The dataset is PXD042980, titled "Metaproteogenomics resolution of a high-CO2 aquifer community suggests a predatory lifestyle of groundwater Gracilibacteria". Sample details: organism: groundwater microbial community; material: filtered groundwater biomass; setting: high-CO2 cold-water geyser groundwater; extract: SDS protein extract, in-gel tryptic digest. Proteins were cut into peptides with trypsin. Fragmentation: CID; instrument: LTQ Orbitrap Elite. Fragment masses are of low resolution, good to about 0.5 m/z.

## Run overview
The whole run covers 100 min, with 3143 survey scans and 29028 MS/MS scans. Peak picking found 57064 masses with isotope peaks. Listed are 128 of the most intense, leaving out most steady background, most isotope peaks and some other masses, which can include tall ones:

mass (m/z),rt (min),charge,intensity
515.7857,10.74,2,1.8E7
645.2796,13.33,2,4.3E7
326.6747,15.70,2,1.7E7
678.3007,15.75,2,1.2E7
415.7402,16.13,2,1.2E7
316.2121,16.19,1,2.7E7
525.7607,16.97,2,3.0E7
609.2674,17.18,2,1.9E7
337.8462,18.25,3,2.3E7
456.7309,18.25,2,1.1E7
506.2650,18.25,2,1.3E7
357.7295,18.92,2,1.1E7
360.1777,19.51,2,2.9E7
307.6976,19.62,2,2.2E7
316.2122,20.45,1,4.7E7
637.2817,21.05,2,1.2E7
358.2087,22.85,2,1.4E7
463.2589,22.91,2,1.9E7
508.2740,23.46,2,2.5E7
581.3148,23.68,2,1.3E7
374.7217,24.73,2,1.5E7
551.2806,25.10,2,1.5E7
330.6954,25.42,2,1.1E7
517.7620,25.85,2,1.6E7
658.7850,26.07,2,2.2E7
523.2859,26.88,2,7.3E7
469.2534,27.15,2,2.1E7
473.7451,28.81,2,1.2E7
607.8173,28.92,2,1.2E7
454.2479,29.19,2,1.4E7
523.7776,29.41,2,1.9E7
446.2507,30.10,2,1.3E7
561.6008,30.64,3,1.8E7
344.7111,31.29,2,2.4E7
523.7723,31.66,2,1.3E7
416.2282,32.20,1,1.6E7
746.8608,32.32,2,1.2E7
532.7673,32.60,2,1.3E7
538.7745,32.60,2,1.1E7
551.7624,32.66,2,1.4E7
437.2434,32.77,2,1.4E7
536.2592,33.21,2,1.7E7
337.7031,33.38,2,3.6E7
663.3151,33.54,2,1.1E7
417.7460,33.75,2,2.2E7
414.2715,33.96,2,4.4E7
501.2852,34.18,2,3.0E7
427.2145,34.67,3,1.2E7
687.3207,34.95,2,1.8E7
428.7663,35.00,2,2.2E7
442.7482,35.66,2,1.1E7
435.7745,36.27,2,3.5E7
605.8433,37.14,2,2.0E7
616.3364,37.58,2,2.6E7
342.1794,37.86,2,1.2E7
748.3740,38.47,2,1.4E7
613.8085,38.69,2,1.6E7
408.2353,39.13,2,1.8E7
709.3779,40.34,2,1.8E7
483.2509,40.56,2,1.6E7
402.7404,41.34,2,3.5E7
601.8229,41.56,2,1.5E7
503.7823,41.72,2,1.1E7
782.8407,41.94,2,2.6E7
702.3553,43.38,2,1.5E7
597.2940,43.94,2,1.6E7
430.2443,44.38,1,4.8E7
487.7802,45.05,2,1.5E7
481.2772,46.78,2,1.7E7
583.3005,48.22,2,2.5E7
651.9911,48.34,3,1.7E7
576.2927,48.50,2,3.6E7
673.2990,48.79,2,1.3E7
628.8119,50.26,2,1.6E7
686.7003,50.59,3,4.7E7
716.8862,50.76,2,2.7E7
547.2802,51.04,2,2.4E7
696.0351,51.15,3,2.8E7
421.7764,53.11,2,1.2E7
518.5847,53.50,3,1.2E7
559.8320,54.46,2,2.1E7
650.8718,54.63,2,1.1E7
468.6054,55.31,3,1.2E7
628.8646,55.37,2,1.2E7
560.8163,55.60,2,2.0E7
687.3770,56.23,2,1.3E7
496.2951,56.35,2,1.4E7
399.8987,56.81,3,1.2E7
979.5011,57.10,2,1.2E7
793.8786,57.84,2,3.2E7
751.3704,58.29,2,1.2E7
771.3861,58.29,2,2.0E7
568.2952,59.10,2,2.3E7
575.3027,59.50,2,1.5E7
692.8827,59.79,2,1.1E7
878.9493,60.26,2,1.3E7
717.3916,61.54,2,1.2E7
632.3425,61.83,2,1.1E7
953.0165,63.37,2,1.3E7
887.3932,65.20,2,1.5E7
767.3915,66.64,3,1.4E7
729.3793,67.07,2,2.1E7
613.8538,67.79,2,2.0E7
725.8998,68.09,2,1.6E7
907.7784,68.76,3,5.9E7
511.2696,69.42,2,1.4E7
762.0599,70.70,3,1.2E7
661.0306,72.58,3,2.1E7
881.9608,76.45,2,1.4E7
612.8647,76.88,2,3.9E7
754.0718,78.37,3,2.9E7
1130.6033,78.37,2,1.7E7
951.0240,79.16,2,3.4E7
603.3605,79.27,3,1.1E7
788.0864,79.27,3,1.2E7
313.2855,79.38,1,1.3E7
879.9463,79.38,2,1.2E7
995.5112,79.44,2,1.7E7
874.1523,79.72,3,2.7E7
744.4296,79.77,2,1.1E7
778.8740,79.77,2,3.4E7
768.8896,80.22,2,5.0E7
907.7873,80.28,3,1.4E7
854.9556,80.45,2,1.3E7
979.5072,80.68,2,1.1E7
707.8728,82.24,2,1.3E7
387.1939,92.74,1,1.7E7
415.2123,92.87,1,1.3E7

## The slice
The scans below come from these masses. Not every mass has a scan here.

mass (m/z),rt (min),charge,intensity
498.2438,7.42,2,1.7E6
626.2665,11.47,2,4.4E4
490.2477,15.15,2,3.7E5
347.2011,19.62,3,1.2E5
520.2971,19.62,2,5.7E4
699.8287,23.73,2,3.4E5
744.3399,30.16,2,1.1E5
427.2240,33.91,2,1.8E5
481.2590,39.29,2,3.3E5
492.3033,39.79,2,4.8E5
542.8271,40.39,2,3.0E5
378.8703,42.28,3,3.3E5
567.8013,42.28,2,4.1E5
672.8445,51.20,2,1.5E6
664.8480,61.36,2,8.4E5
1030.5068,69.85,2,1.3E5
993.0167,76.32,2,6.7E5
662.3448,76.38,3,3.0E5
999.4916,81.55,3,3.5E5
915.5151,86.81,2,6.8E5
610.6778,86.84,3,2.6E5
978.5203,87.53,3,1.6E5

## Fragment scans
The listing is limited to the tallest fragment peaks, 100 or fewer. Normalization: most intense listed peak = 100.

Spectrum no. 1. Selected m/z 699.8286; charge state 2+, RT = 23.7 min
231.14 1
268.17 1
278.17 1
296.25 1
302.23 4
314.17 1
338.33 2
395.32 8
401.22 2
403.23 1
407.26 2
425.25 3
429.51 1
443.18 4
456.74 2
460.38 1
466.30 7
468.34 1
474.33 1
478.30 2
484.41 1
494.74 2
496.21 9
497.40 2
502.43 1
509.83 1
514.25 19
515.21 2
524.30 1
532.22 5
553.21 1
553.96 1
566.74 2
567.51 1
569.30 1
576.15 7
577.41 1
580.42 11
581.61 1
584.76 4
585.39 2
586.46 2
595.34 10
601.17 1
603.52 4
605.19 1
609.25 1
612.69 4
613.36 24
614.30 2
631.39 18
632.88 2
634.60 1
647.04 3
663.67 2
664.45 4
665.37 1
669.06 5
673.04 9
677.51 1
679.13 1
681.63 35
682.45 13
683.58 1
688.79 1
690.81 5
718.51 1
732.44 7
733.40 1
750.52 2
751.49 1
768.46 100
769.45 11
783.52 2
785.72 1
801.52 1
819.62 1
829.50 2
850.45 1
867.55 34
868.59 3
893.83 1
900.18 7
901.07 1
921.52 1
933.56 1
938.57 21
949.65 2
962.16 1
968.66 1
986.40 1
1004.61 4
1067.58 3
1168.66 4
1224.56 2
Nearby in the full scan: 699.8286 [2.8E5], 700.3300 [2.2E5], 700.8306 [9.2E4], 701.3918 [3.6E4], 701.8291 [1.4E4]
Peak identities:
y3 +GYR 395.32
y4 +A 466.30
y5 +N 580.42
y6 +T 681.63
y7 +S 768.46
y8 +V 867.55
y9 +A 938.57
y10 +E 1067.58
y11 +T 1168.66
b5 532.22
b6 +V 631.39
b10 1004.61
y6-17 664.45
b4-18 443.18
b5-18 514.25
b6-18 613.36
b5-18 M+1 515.21
y5 M+1 581.61
b6-18 M+1 614.30
y6-17 M+1 665.37
y6 M+1 682.45
y7 M+1 769.45
y8 M+1 868.59
Plausible peptides:
1) ETTEAVSTNAGYR (confidence 99%)

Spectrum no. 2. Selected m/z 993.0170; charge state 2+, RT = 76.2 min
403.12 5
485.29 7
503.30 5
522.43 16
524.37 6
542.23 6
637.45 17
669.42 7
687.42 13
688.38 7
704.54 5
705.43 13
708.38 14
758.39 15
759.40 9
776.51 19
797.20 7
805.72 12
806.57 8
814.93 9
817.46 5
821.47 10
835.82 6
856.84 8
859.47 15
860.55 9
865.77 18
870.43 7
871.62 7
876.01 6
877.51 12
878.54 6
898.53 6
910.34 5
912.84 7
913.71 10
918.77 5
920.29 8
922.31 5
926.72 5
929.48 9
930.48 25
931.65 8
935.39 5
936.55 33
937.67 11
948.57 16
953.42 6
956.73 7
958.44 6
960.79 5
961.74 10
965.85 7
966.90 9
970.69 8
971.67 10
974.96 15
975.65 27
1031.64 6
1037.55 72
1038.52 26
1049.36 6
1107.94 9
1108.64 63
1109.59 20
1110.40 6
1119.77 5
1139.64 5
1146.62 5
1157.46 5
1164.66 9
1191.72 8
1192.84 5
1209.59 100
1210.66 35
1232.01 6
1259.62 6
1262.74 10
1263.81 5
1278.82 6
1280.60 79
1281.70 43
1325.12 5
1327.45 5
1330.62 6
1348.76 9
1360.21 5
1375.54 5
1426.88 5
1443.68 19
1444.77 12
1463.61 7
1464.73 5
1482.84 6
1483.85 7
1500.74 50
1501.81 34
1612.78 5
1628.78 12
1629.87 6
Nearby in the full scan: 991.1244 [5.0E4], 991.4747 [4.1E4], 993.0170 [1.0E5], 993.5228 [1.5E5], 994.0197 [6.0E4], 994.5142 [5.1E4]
Peak identities:
y4 522.43
y5 +D 637.45
y6 +A 708.38
y7 +L 821.47
y8 +D 936.55
y9 +T 1037.55
y10 +A 1108.64
y11 +T 1209.59
y12 +A 1280.60
y15 +QGF 1612.78
b7 705.43
b8 +A 776.51
b9 +T 877.51
b10 +A 948.57
b12 +TD 1164.66
b14 +LA 1348.76
b15 +D 1463.61
y11-18 1191.72
y12-18 1262.74
b7-18 687.42
b8-18 758.39
b9-18 859.47
b10-18 930.48
b11-18 1031.64
b12-18 1146.62
b13-18 1259.62
b14-18 1330.62
b9-18 M+1 860.55
b9 M+1 878.54
b10-18 M+1 931.65
y8 M+1 937.67
y9 M+1 1038.52
y10 M+1 1109.59
y11-18 M+1 1192.84
y11 M+1 1210.66
y12 M+1 1281.70
b15 M+1 1464.73
Plausible peptides:
1) AAVMQGFATATDLADYLVK (confidence 90%)

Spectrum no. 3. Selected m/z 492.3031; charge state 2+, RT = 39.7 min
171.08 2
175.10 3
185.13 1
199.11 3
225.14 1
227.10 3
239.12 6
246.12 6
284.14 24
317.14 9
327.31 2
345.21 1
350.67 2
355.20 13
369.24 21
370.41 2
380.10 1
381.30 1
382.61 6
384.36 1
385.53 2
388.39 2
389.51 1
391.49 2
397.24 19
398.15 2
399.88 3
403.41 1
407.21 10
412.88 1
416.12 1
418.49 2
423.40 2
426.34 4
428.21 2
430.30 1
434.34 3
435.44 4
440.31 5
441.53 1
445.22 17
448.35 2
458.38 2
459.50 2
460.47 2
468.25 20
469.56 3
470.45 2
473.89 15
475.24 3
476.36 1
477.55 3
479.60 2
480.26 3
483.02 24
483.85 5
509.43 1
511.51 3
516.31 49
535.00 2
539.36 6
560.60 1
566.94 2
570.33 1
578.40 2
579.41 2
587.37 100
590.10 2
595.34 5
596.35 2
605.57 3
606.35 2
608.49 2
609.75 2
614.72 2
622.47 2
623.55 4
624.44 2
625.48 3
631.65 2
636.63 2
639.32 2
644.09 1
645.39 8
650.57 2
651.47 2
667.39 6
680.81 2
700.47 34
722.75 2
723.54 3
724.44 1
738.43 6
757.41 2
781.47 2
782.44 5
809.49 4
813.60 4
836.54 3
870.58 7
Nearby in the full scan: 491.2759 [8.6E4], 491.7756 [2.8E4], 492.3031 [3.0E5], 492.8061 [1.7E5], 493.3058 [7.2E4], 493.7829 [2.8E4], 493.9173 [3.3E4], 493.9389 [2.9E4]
Peak identities:
y1 +R 175.10
y2 +A 246.12
y3 +A 317.14
y4 +Q 445.22
y5 +A 516.31
y6 +A 587.37
y7 +I 700.47
y8(2+) +L 407.21
y9 +G 870.58
b3 +IGL 284.14
b4 +I 397.24
b5 +A 468.25
b6 +A 539.36
b7 +Q 667.39
b8 +A 738.43
b9 +A 809.49
a4 369.24
a5 440.31
a9 781.47
p-18(2+) 483.02
b4 M+1 398.15
Plausible peptides:
1) IGLIAAQAAR (confidence 99%)

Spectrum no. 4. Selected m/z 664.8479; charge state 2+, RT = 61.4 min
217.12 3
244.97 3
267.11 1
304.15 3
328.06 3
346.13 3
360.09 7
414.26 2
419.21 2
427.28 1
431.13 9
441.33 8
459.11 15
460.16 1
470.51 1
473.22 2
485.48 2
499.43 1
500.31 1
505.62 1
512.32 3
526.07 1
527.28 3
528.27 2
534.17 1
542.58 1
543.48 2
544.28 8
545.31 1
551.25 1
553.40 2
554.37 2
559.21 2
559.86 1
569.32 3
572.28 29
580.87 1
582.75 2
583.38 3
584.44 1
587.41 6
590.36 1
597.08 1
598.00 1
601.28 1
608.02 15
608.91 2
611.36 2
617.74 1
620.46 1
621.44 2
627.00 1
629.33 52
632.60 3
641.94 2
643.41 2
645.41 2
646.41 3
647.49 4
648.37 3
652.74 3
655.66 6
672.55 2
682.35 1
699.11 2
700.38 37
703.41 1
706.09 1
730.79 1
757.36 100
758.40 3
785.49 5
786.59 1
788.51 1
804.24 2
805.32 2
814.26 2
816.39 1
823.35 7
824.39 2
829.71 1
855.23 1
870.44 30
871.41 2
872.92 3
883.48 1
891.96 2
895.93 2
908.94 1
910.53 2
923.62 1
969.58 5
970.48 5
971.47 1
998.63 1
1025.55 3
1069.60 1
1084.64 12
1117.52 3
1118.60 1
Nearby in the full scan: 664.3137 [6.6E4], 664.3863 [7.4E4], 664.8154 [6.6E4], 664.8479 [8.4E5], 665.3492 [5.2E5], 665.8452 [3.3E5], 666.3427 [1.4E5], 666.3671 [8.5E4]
Peak identities:
y2 +ER 304.15
y6 700.38
y7 +G 757.36
y8 +L 870.44
y9 +V 969.58
y10 +D 1084.64
y11(2+) +M 608.02
b3 +IMD 360.09
b4 +V 459.11
b5 +L 572.28
b9 910.53
b10 +D 1025.55
b4-18 441.33
b5-18 554.37
a2 217.12
a4 431.13
a5 544.28
y5 or b6 629.33
b4 M+1 460.16
y7 M+1 758.40
y8 M+1 871.41
Plausible peptides:
1) IMDVLGAPIDER (confidence 99%)

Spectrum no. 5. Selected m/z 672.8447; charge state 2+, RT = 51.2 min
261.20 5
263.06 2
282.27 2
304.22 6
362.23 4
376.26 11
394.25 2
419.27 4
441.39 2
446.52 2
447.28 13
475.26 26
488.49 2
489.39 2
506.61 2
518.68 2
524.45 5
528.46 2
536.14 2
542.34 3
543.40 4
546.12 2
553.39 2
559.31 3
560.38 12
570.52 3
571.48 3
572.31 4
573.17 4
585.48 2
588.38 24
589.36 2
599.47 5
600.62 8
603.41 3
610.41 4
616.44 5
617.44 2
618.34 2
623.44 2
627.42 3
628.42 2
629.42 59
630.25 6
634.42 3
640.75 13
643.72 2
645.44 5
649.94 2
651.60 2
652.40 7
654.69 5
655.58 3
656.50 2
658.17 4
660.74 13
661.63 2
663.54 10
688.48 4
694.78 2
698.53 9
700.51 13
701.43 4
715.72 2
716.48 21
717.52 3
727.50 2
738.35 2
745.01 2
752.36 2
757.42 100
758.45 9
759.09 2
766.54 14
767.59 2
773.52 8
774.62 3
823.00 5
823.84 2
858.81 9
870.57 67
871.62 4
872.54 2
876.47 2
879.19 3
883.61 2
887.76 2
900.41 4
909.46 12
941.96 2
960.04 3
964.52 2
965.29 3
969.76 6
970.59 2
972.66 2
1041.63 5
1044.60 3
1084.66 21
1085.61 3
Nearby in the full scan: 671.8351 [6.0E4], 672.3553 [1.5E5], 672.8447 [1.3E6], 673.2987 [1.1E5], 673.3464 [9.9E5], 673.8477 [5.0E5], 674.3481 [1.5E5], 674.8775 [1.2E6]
Against scan 4, the neutral mass is about 15.99 Da heavier. Shared peaks include that scan's y2, y6, y7, y8 and y10. Shifted by that mass: that scan's b3 to 376.26, b4 to 475.26, b5 to 588.38, b10 to 1041.63.
Peak identities:
y2 +ER 304.22
y3 +D 419.27
y5 +PI 629.42
y6 +A 700.51
y7 +G 757.42
y8 +L 870.57
y10 +DV 1084.66
b2 +IM(ox) 261.20
b3 +D 376.26
b4 +V 475.26
b5 +L 588.38
b6 +G 645.44
b7 +A 716.48
b10 +PID 1041.63
b6-18 627.42
b7-18 698.53
a4 447.28
a5 560.38
a7 688.48
b5 M+1 589.36
y5 M+1 630.25
y6 M+1 701.43
b7 M+1 717.52
y7 M+1 758.45
y8 M+1 871.62
y10 M+1 1085.61
Plausible peptides:
1) IM(ox)DVLGAPIDER (confidence 99%)

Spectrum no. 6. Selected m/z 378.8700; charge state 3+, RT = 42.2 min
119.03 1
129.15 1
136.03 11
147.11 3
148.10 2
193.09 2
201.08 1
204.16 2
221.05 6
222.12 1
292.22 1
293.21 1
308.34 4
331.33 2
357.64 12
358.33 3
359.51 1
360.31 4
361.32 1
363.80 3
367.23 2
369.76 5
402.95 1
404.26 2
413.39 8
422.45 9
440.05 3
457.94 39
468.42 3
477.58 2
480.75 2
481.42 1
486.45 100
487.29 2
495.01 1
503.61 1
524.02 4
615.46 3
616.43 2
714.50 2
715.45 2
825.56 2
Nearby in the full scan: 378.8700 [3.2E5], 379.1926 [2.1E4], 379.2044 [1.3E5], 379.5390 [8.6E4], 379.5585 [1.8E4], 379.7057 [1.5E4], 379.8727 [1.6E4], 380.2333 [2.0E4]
Peak identities:
y1 +K 147.11
y3 +AL 331.33
y4 +H 468.42
y5 +F 615.46
y5(2+) 308.34
y6 +V 714.50
y6(2+) 357.64
y7(2+) +E 422.45
y8(2+) +A 457.94
y9(2+) +G 486.45
b2 +YG 221.05
y7-18 825.56
y7-18(2+) 413.39
a2 193.09
immonium Y 136.03
y5 M+1 616.43
Plausible peptides:
1) YGAEVFHALK (confidence 99%)

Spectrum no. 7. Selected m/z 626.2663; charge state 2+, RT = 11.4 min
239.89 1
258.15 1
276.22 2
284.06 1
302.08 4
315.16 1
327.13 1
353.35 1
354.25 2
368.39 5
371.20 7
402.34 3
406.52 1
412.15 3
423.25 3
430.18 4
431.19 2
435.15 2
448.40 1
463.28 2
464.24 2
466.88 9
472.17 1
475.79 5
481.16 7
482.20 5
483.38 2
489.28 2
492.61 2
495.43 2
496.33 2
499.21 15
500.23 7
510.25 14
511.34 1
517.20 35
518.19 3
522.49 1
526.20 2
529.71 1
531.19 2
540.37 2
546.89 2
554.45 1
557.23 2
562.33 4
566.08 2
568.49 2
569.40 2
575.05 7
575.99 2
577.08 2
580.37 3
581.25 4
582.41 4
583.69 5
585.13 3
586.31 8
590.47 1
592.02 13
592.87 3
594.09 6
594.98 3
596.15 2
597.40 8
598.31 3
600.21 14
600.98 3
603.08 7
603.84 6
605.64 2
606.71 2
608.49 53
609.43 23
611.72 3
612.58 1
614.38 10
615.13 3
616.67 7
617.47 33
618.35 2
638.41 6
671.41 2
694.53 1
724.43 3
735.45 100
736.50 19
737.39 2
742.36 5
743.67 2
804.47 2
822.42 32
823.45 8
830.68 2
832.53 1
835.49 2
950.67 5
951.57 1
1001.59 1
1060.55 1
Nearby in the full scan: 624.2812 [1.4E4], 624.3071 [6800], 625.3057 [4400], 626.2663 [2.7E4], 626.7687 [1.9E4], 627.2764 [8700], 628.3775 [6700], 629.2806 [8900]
Peak identities:
y3 +M(ox)TR 423.25
y4 +S 510.25
y5 +A 581.25
y6 +G 638.41
y7 +P 735.45
y8 +S 822.42
y9(2+) +Q 475.79
b3 +DGE 302.08
b4 +Q 430.18
b5 +S 517.20
b6 +P 614.38
b7 +G 671.41
b8 +A 742.36
y8-18 804.47
y9-18(2+) 466.88
b4-18 412.15
b5-18 499.21
b8-18 724.43
a6 586.31
p-18(2+) 617.47
b4 M+1 431.19
y4 M+1 511.34
b5 M+1 518.19
y7 M+1 736.50
y8 M+1 823.45
Plausible peptides:
1) DGEQSPGASM(ox)TR (confidence 99%)

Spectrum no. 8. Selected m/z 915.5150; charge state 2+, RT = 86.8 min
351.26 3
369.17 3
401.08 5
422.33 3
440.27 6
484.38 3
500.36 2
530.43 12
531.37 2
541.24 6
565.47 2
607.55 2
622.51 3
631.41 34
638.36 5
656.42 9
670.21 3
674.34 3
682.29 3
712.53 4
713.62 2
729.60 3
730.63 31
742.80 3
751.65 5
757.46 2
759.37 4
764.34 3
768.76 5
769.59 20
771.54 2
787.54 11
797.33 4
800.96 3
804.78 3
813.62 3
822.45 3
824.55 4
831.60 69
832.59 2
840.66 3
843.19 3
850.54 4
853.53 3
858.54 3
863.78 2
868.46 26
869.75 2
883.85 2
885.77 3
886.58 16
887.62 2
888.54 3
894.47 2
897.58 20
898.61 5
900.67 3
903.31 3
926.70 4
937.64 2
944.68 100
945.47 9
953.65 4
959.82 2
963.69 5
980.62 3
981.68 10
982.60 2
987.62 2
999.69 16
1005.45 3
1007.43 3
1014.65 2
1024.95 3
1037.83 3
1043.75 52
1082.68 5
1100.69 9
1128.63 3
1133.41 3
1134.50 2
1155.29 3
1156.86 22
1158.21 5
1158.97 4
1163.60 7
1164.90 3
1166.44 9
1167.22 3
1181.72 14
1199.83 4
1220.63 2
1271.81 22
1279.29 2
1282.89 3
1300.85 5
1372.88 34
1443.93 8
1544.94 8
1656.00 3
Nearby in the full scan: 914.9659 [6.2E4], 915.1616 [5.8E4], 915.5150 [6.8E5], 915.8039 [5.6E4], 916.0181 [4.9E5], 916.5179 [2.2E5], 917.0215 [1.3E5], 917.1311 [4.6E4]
Peak identities:
y4 530.43
y5 +T 631.41
y6 +V 730.63
y7 +T 831.60
y8 +L 944.68
y9 +V 1043.75
y10 +L 1156.86
y11 +D 1271.81
y12 +T 1372.88
y13 +A 1443.93
y14 +T 1544.94
b7 674.34
b8 +L 787.54
b9 +V 886.58
b10 +L 999.69
b11 +T 1100.69
b12 +V 1199.83
b13 +T 1300.85
b16 +ELL 1656.00
y6-18 712.53
y8-18 926.70
b5-18 440.27
b7-18 656.42
b8-18 769.59
b9-18 868.46
b10-18 981.68
b11-18 1082.68
b12-18 1181.72
a9 858.54
y7 M+1 832.59
b9 M+1 887.62
b10-18 M+1 982.60
Plausible peptides:
1) EGVTATDLVLTVTELLR (confidence 99%)

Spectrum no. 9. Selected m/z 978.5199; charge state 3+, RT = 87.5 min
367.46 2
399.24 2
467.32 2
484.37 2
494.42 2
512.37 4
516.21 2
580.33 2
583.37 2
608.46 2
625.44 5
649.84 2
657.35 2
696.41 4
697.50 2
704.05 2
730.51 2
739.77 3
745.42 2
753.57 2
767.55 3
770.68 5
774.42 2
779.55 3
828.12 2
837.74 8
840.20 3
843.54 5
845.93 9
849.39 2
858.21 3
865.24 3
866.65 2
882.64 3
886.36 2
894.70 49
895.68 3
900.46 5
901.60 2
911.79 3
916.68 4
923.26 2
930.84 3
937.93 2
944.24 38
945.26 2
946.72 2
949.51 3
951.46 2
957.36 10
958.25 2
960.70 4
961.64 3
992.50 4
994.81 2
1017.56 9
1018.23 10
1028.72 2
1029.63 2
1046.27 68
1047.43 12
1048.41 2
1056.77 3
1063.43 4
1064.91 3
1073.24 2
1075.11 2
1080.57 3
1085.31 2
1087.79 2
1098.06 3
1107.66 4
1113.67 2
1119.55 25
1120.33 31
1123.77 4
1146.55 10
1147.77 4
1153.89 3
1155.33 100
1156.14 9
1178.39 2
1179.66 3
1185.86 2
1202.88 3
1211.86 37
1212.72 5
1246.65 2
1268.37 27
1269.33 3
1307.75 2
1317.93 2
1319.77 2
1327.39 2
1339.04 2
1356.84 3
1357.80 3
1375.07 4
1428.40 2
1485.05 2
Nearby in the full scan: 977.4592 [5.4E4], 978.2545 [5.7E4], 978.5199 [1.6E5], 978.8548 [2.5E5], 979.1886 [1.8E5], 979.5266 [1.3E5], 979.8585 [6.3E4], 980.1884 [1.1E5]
Peak identities:
y7 774.42
y9 +AF 992.50
y10 +D 1107.66
y17(2+) 894.70
y18(2+) +V 944.24
y19(2+) +F 1017.56
y20(2+) +G 1046.27
y21(2+) +M(ox) 1119.55
y22(2+) +A 1155.33
y23(2+) +L 1211.86
y24(2+) +L 1268.37
y24(3+) 845.93
y25(2+) +V 1317.93
b4 399.24
b5 +L 512.37
b6 +L 625.44
b7 +A 696.41
b8 +M(ox) 843.54
b9 +G 900.46
b11 +FV 1146.55
b21(2+) 1080.57
b7 M+1 697.50
b9 M+1 901.60
Plausible peptides:
1) ADLVLLAM(ox)GFVSPVANVLDAFGIDKDAR (confidence 90%)

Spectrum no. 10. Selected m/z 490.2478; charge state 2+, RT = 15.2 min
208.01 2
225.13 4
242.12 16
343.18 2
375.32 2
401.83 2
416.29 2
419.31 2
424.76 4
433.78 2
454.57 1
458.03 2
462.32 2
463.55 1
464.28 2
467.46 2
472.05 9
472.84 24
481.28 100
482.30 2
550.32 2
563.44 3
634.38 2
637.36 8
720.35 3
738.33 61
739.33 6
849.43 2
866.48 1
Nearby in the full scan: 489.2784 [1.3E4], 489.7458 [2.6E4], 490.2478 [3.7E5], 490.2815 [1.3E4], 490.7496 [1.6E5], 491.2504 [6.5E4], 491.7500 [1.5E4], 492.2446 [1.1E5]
Peak identities:
y5 550.32
y6 +S 637.36
y7 +T 738.33
b2 +LQ 242.12
b3 +T 343.18
y7-18 720.35
y8-18(2+) 424.76
b2-17 225.13
p-18(2+) 481.28
y7 M+1 739.33
Plausible peptides:
1) LQTSMQSGK (confidence 99%)

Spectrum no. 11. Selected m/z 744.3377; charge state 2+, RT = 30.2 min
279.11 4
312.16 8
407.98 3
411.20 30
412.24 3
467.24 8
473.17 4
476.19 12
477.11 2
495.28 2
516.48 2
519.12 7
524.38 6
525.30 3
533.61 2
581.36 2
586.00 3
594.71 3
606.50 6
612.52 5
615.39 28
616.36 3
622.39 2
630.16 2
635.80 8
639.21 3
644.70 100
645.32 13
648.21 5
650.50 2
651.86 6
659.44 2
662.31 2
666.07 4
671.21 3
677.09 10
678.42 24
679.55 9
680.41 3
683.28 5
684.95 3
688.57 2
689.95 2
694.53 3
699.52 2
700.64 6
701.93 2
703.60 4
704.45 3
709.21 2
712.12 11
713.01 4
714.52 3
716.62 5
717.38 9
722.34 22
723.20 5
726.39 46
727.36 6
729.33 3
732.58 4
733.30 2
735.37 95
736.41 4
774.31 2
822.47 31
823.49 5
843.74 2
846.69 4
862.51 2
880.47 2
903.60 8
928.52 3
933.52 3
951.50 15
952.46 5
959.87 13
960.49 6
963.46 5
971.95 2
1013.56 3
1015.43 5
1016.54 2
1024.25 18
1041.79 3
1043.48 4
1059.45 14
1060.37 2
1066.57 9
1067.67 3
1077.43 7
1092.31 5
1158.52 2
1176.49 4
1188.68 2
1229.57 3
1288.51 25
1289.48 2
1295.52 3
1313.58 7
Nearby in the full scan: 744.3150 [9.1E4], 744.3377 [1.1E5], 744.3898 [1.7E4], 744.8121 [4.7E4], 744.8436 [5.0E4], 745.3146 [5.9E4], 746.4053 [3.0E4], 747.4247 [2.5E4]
Peak identities:
y2 +HR 312.16
y3 +V 411.20
y4 +I 524.38
y5 +G 581.36
y6 +P 678.42
y8 +SG 822.47
y9 +E 951.50
y9(2+) 476.19
y10 +D 1066.57
y11 +Y 1229.57
y11(2+) 615.39
b10 1077.43
b11 +V 1176.49
b12 +H 1313.58
y7-18 717.38
y9-18 933.52
b4-18 519.12
b5-18 648.21
b10-18 1059.45
b11-18 1158.52
b12-18 1295.52
y3 M+1 412.24
y4 M+1 525.30
y6 M+1 679.55
y8 M+1 823.49
y9 M+1 952.46
y10 M+1 1067.67
Plausible peptides:
1) Q(deam)EYDESGPGIVHR (confidence 98%)

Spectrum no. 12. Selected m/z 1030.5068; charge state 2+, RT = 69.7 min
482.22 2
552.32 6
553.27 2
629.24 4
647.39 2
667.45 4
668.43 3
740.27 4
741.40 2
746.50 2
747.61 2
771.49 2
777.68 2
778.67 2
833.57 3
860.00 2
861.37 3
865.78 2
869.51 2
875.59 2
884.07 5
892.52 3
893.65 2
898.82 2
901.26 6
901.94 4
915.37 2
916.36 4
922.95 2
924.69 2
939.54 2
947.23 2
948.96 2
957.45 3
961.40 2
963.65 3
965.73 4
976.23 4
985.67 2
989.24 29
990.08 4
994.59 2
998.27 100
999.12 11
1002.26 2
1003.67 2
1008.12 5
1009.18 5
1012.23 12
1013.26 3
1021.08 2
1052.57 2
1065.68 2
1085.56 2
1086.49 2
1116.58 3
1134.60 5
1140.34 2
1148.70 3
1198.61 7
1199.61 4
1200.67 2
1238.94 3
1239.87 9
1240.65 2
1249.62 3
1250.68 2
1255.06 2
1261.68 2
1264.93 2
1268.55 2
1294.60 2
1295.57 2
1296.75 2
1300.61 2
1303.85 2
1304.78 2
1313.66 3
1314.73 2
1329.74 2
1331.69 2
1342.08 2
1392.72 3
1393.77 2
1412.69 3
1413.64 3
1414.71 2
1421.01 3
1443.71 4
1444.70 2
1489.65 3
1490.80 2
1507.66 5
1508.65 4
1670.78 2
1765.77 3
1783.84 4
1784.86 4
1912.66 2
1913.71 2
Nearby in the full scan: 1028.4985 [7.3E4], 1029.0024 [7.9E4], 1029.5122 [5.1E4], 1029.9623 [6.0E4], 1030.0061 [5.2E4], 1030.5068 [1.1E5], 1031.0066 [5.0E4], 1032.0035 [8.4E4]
Peak identities:
y4 552.32
y5 +D 667.45
y9 1198.61
y10 +D 1313.66
y11 +V 1412.69
b6 647.39
b8 +VD 861.37
b12 1392.72
b13 +D 1507.66
b14 +Y 1670.78
b15 +I 1783.84
y10-18 1295.57
b5-18 482.22
b13-18 1489.65
b15-18 1765.77
y4 M+1 553.27
y9 M+1 1199.61
y10-18 M+1 1296.75
y10 M+1 1314.73
b12 M+1 1393.77
b13-18 M+1 1490.80
b13 M+1 1508.65
b15 M+1 1784.86
Plausible peptides:
1) EVTLGFVDLM(ox)RDDYIEK via the M+1 peak (confidence 99%)

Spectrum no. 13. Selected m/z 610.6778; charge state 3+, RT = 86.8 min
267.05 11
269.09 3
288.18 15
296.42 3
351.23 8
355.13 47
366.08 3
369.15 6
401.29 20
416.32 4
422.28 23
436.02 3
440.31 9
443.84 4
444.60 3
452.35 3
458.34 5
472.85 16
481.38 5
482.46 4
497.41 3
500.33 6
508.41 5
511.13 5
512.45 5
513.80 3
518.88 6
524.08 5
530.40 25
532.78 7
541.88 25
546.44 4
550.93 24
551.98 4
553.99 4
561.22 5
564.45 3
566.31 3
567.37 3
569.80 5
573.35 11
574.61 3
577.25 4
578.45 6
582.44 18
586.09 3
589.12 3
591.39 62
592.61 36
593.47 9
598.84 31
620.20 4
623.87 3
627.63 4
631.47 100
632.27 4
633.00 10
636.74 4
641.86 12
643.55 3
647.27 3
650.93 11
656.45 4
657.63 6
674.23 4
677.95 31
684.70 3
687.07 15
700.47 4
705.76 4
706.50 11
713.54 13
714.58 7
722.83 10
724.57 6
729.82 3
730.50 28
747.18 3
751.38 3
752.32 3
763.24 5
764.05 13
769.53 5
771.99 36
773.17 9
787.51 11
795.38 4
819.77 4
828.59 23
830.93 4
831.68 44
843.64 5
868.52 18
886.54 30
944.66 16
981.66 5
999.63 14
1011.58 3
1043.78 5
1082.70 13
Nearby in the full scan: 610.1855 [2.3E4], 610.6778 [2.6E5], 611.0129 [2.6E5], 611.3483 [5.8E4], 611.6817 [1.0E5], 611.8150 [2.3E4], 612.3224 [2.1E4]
The same neutral mass as scan 8, in a different charge state and at about the same time. Recurring here: scan 8's b9, b10, y4, y5, y6, y7, y8 and y9.
Peak identities:
y2 +LR 288.18
y3 +L 401.29
y4 +E 530.40
y5 +T 631.47
y6 +V 730.50
y7 +T 831.68
y8 +L 944.66
y8(2+) 472.85
y9 +V 1043.78
y12(2+) +TDL 687.07
y13(2+) +A 722.83
b5 458.34
b8 +TDL 787.51
b9 +V 886.54
b10 +L 999.63
b11(2+) +T 550.93
b13(2+) +VT 650.93
b15(2+) +EL 771.99
b16(2+) +L 828.59
y12-18(2+) 677.95
b5-18 440.31
b9-18 868.52
b11-18(2+) 541.88
b12-18(2+) 591.39
b14-18(2+) 706.50
y6-17 or y13-18(2+) 713.54
Plausible peptides:
1) EGVTATDLVLTVTELLR (confidence 99%)

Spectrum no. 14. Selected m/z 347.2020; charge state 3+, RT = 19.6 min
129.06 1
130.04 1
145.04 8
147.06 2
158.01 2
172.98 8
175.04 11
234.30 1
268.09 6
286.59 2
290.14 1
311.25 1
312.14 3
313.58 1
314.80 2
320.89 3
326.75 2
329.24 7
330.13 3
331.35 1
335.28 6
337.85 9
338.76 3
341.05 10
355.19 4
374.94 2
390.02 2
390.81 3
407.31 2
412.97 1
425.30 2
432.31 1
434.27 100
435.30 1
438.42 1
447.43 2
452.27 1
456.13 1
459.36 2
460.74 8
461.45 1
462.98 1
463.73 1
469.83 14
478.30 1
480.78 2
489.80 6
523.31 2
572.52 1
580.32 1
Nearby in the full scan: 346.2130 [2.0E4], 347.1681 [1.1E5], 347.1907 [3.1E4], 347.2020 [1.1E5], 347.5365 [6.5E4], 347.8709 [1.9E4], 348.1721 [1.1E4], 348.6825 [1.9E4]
Peak identities:
y1 +K 147.06
y8(2+) 434.27
y9(2+) +A 469.83
b2 +TA 172.98
a2 145.04
Plausible peptides:
1) TASAHIQALK (confidence 99%)

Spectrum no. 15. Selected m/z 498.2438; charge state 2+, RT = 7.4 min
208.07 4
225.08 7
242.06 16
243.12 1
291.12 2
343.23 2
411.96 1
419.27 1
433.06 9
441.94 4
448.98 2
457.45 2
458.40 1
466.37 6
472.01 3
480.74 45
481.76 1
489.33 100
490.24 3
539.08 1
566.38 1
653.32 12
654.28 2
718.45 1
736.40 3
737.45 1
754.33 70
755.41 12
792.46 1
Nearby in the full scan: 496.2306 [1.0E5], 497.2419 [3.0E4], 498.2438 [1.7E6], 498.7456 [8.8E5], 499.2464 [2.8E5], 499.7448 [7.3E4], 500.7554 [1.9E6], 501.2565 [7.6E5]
Relative to scan 10, the neutral mass is about 15.99 Da heavier. Shared peaks include scan 10's b2 and b3. Moved by the same mass: that scan's y6 to 653.32, y7 to 754.33.
Peak identities:
y3 +SGK 291.12
y6 +SM(ox)Q 653.32
y7 +T 754.33
y8(2+) +Q 441.94
b2 +LQ 242.06
b3 +T 343.23
y7-18 736.40
b2-17 225.08
p-18(2+) 489.33
y6 M+1 654.28
y7-18 M+1 737.45
y7 M+1 755.41
Plausible peptides:
1) LQTSM(ox)QSGK (confidence 99%)

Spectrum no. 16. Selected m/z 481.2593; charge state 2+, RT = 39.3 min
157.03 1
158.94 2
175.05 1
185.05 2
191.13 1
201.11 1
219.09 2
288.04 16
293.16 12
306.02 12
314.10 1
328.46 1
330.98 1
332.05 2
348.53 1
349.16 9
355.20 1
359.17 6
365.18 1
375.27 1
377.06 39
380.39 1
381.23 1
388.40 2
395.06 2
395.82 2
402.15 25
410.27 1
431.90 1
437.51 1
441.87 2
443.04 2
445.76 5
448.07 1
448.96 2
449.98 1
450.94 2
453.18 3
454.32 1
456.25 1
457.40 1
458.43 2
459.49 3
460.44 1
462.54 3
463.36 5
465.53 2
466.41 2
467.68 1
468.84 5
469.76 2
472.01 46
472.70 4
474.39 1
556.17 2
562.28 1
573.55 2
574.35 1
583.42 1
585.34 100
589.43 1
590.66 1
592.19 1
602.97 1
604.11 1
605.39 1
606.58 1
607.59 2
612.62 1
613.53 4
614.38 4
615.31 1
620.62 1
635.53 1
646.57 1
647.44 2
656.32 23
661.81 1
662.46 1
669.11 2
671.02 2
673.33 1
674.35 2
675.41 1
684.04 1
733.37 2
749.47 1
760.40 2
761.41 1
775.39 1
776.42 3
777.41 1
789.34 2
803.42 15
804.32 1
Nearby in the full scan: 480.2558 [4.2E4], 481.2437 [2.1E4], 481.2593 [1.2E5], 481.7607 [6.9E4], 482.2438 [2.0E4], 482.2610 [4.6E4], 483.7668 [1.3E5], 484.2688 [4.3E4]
Peak identities:
y5 585.34
y5(2+) 293.16
y6 +A 656.32
y7 +F 803.42
y7(2+) 402.15
y8(2+) +S 445.76
b2 +AS 158.94
b3 +F 306.02
b4 +A 377.06
b7 +PEA 674.35
a4 349.16
y2 or b3-18 288.04
p-18(2+) 472.01
b7 M+1 675.41
y7 M+1 804.32
Plausible peptides:
1) ASFAPEALR (confidence 95%)

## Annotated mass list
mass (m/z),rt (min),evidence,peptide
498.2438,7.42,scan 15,LQTSM(ox)QSGK
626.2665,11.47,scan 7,DGEQSPGASM(ox)TR
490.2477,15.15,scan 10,LQTSMQSGK
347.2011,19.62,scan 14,TASAHIQALK
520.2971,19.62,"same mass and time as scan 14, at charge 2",TASAHIQALK
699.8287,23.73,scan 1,ETTEAVSTNAGYR
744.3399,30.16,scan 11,Q(deam)EYDESGPGIVHR
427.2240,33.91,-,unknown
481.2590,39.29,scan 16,ASFAPEALR
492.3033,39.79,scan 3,IGLIAAQAAR
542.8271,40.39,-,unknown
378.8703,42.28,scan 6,YGAEVFHALK
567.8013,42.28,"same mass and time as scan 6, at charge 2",YGAEVFHALK
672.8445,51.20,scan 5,IM(ox)DVLGAPIDER
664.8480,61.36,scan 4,IMDVLGAPIDER
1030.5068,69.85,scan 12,EVTLGFVDLM(ox)RDDYIEK via the M+1 peak
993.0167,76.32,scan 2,AAVMQGFATATDLADYLVK
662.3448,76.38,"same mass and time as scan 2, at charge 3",AAVMQGFATATDLADYLVK
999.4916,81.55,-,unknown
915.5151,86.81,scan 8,EGVTATDLVLTVTELLR
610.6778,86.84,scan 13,EGVTATDLVLTVTELLR
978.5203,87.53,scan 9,ADLVLLAM(ox)GFVSPVANVLDAFGIDKDAR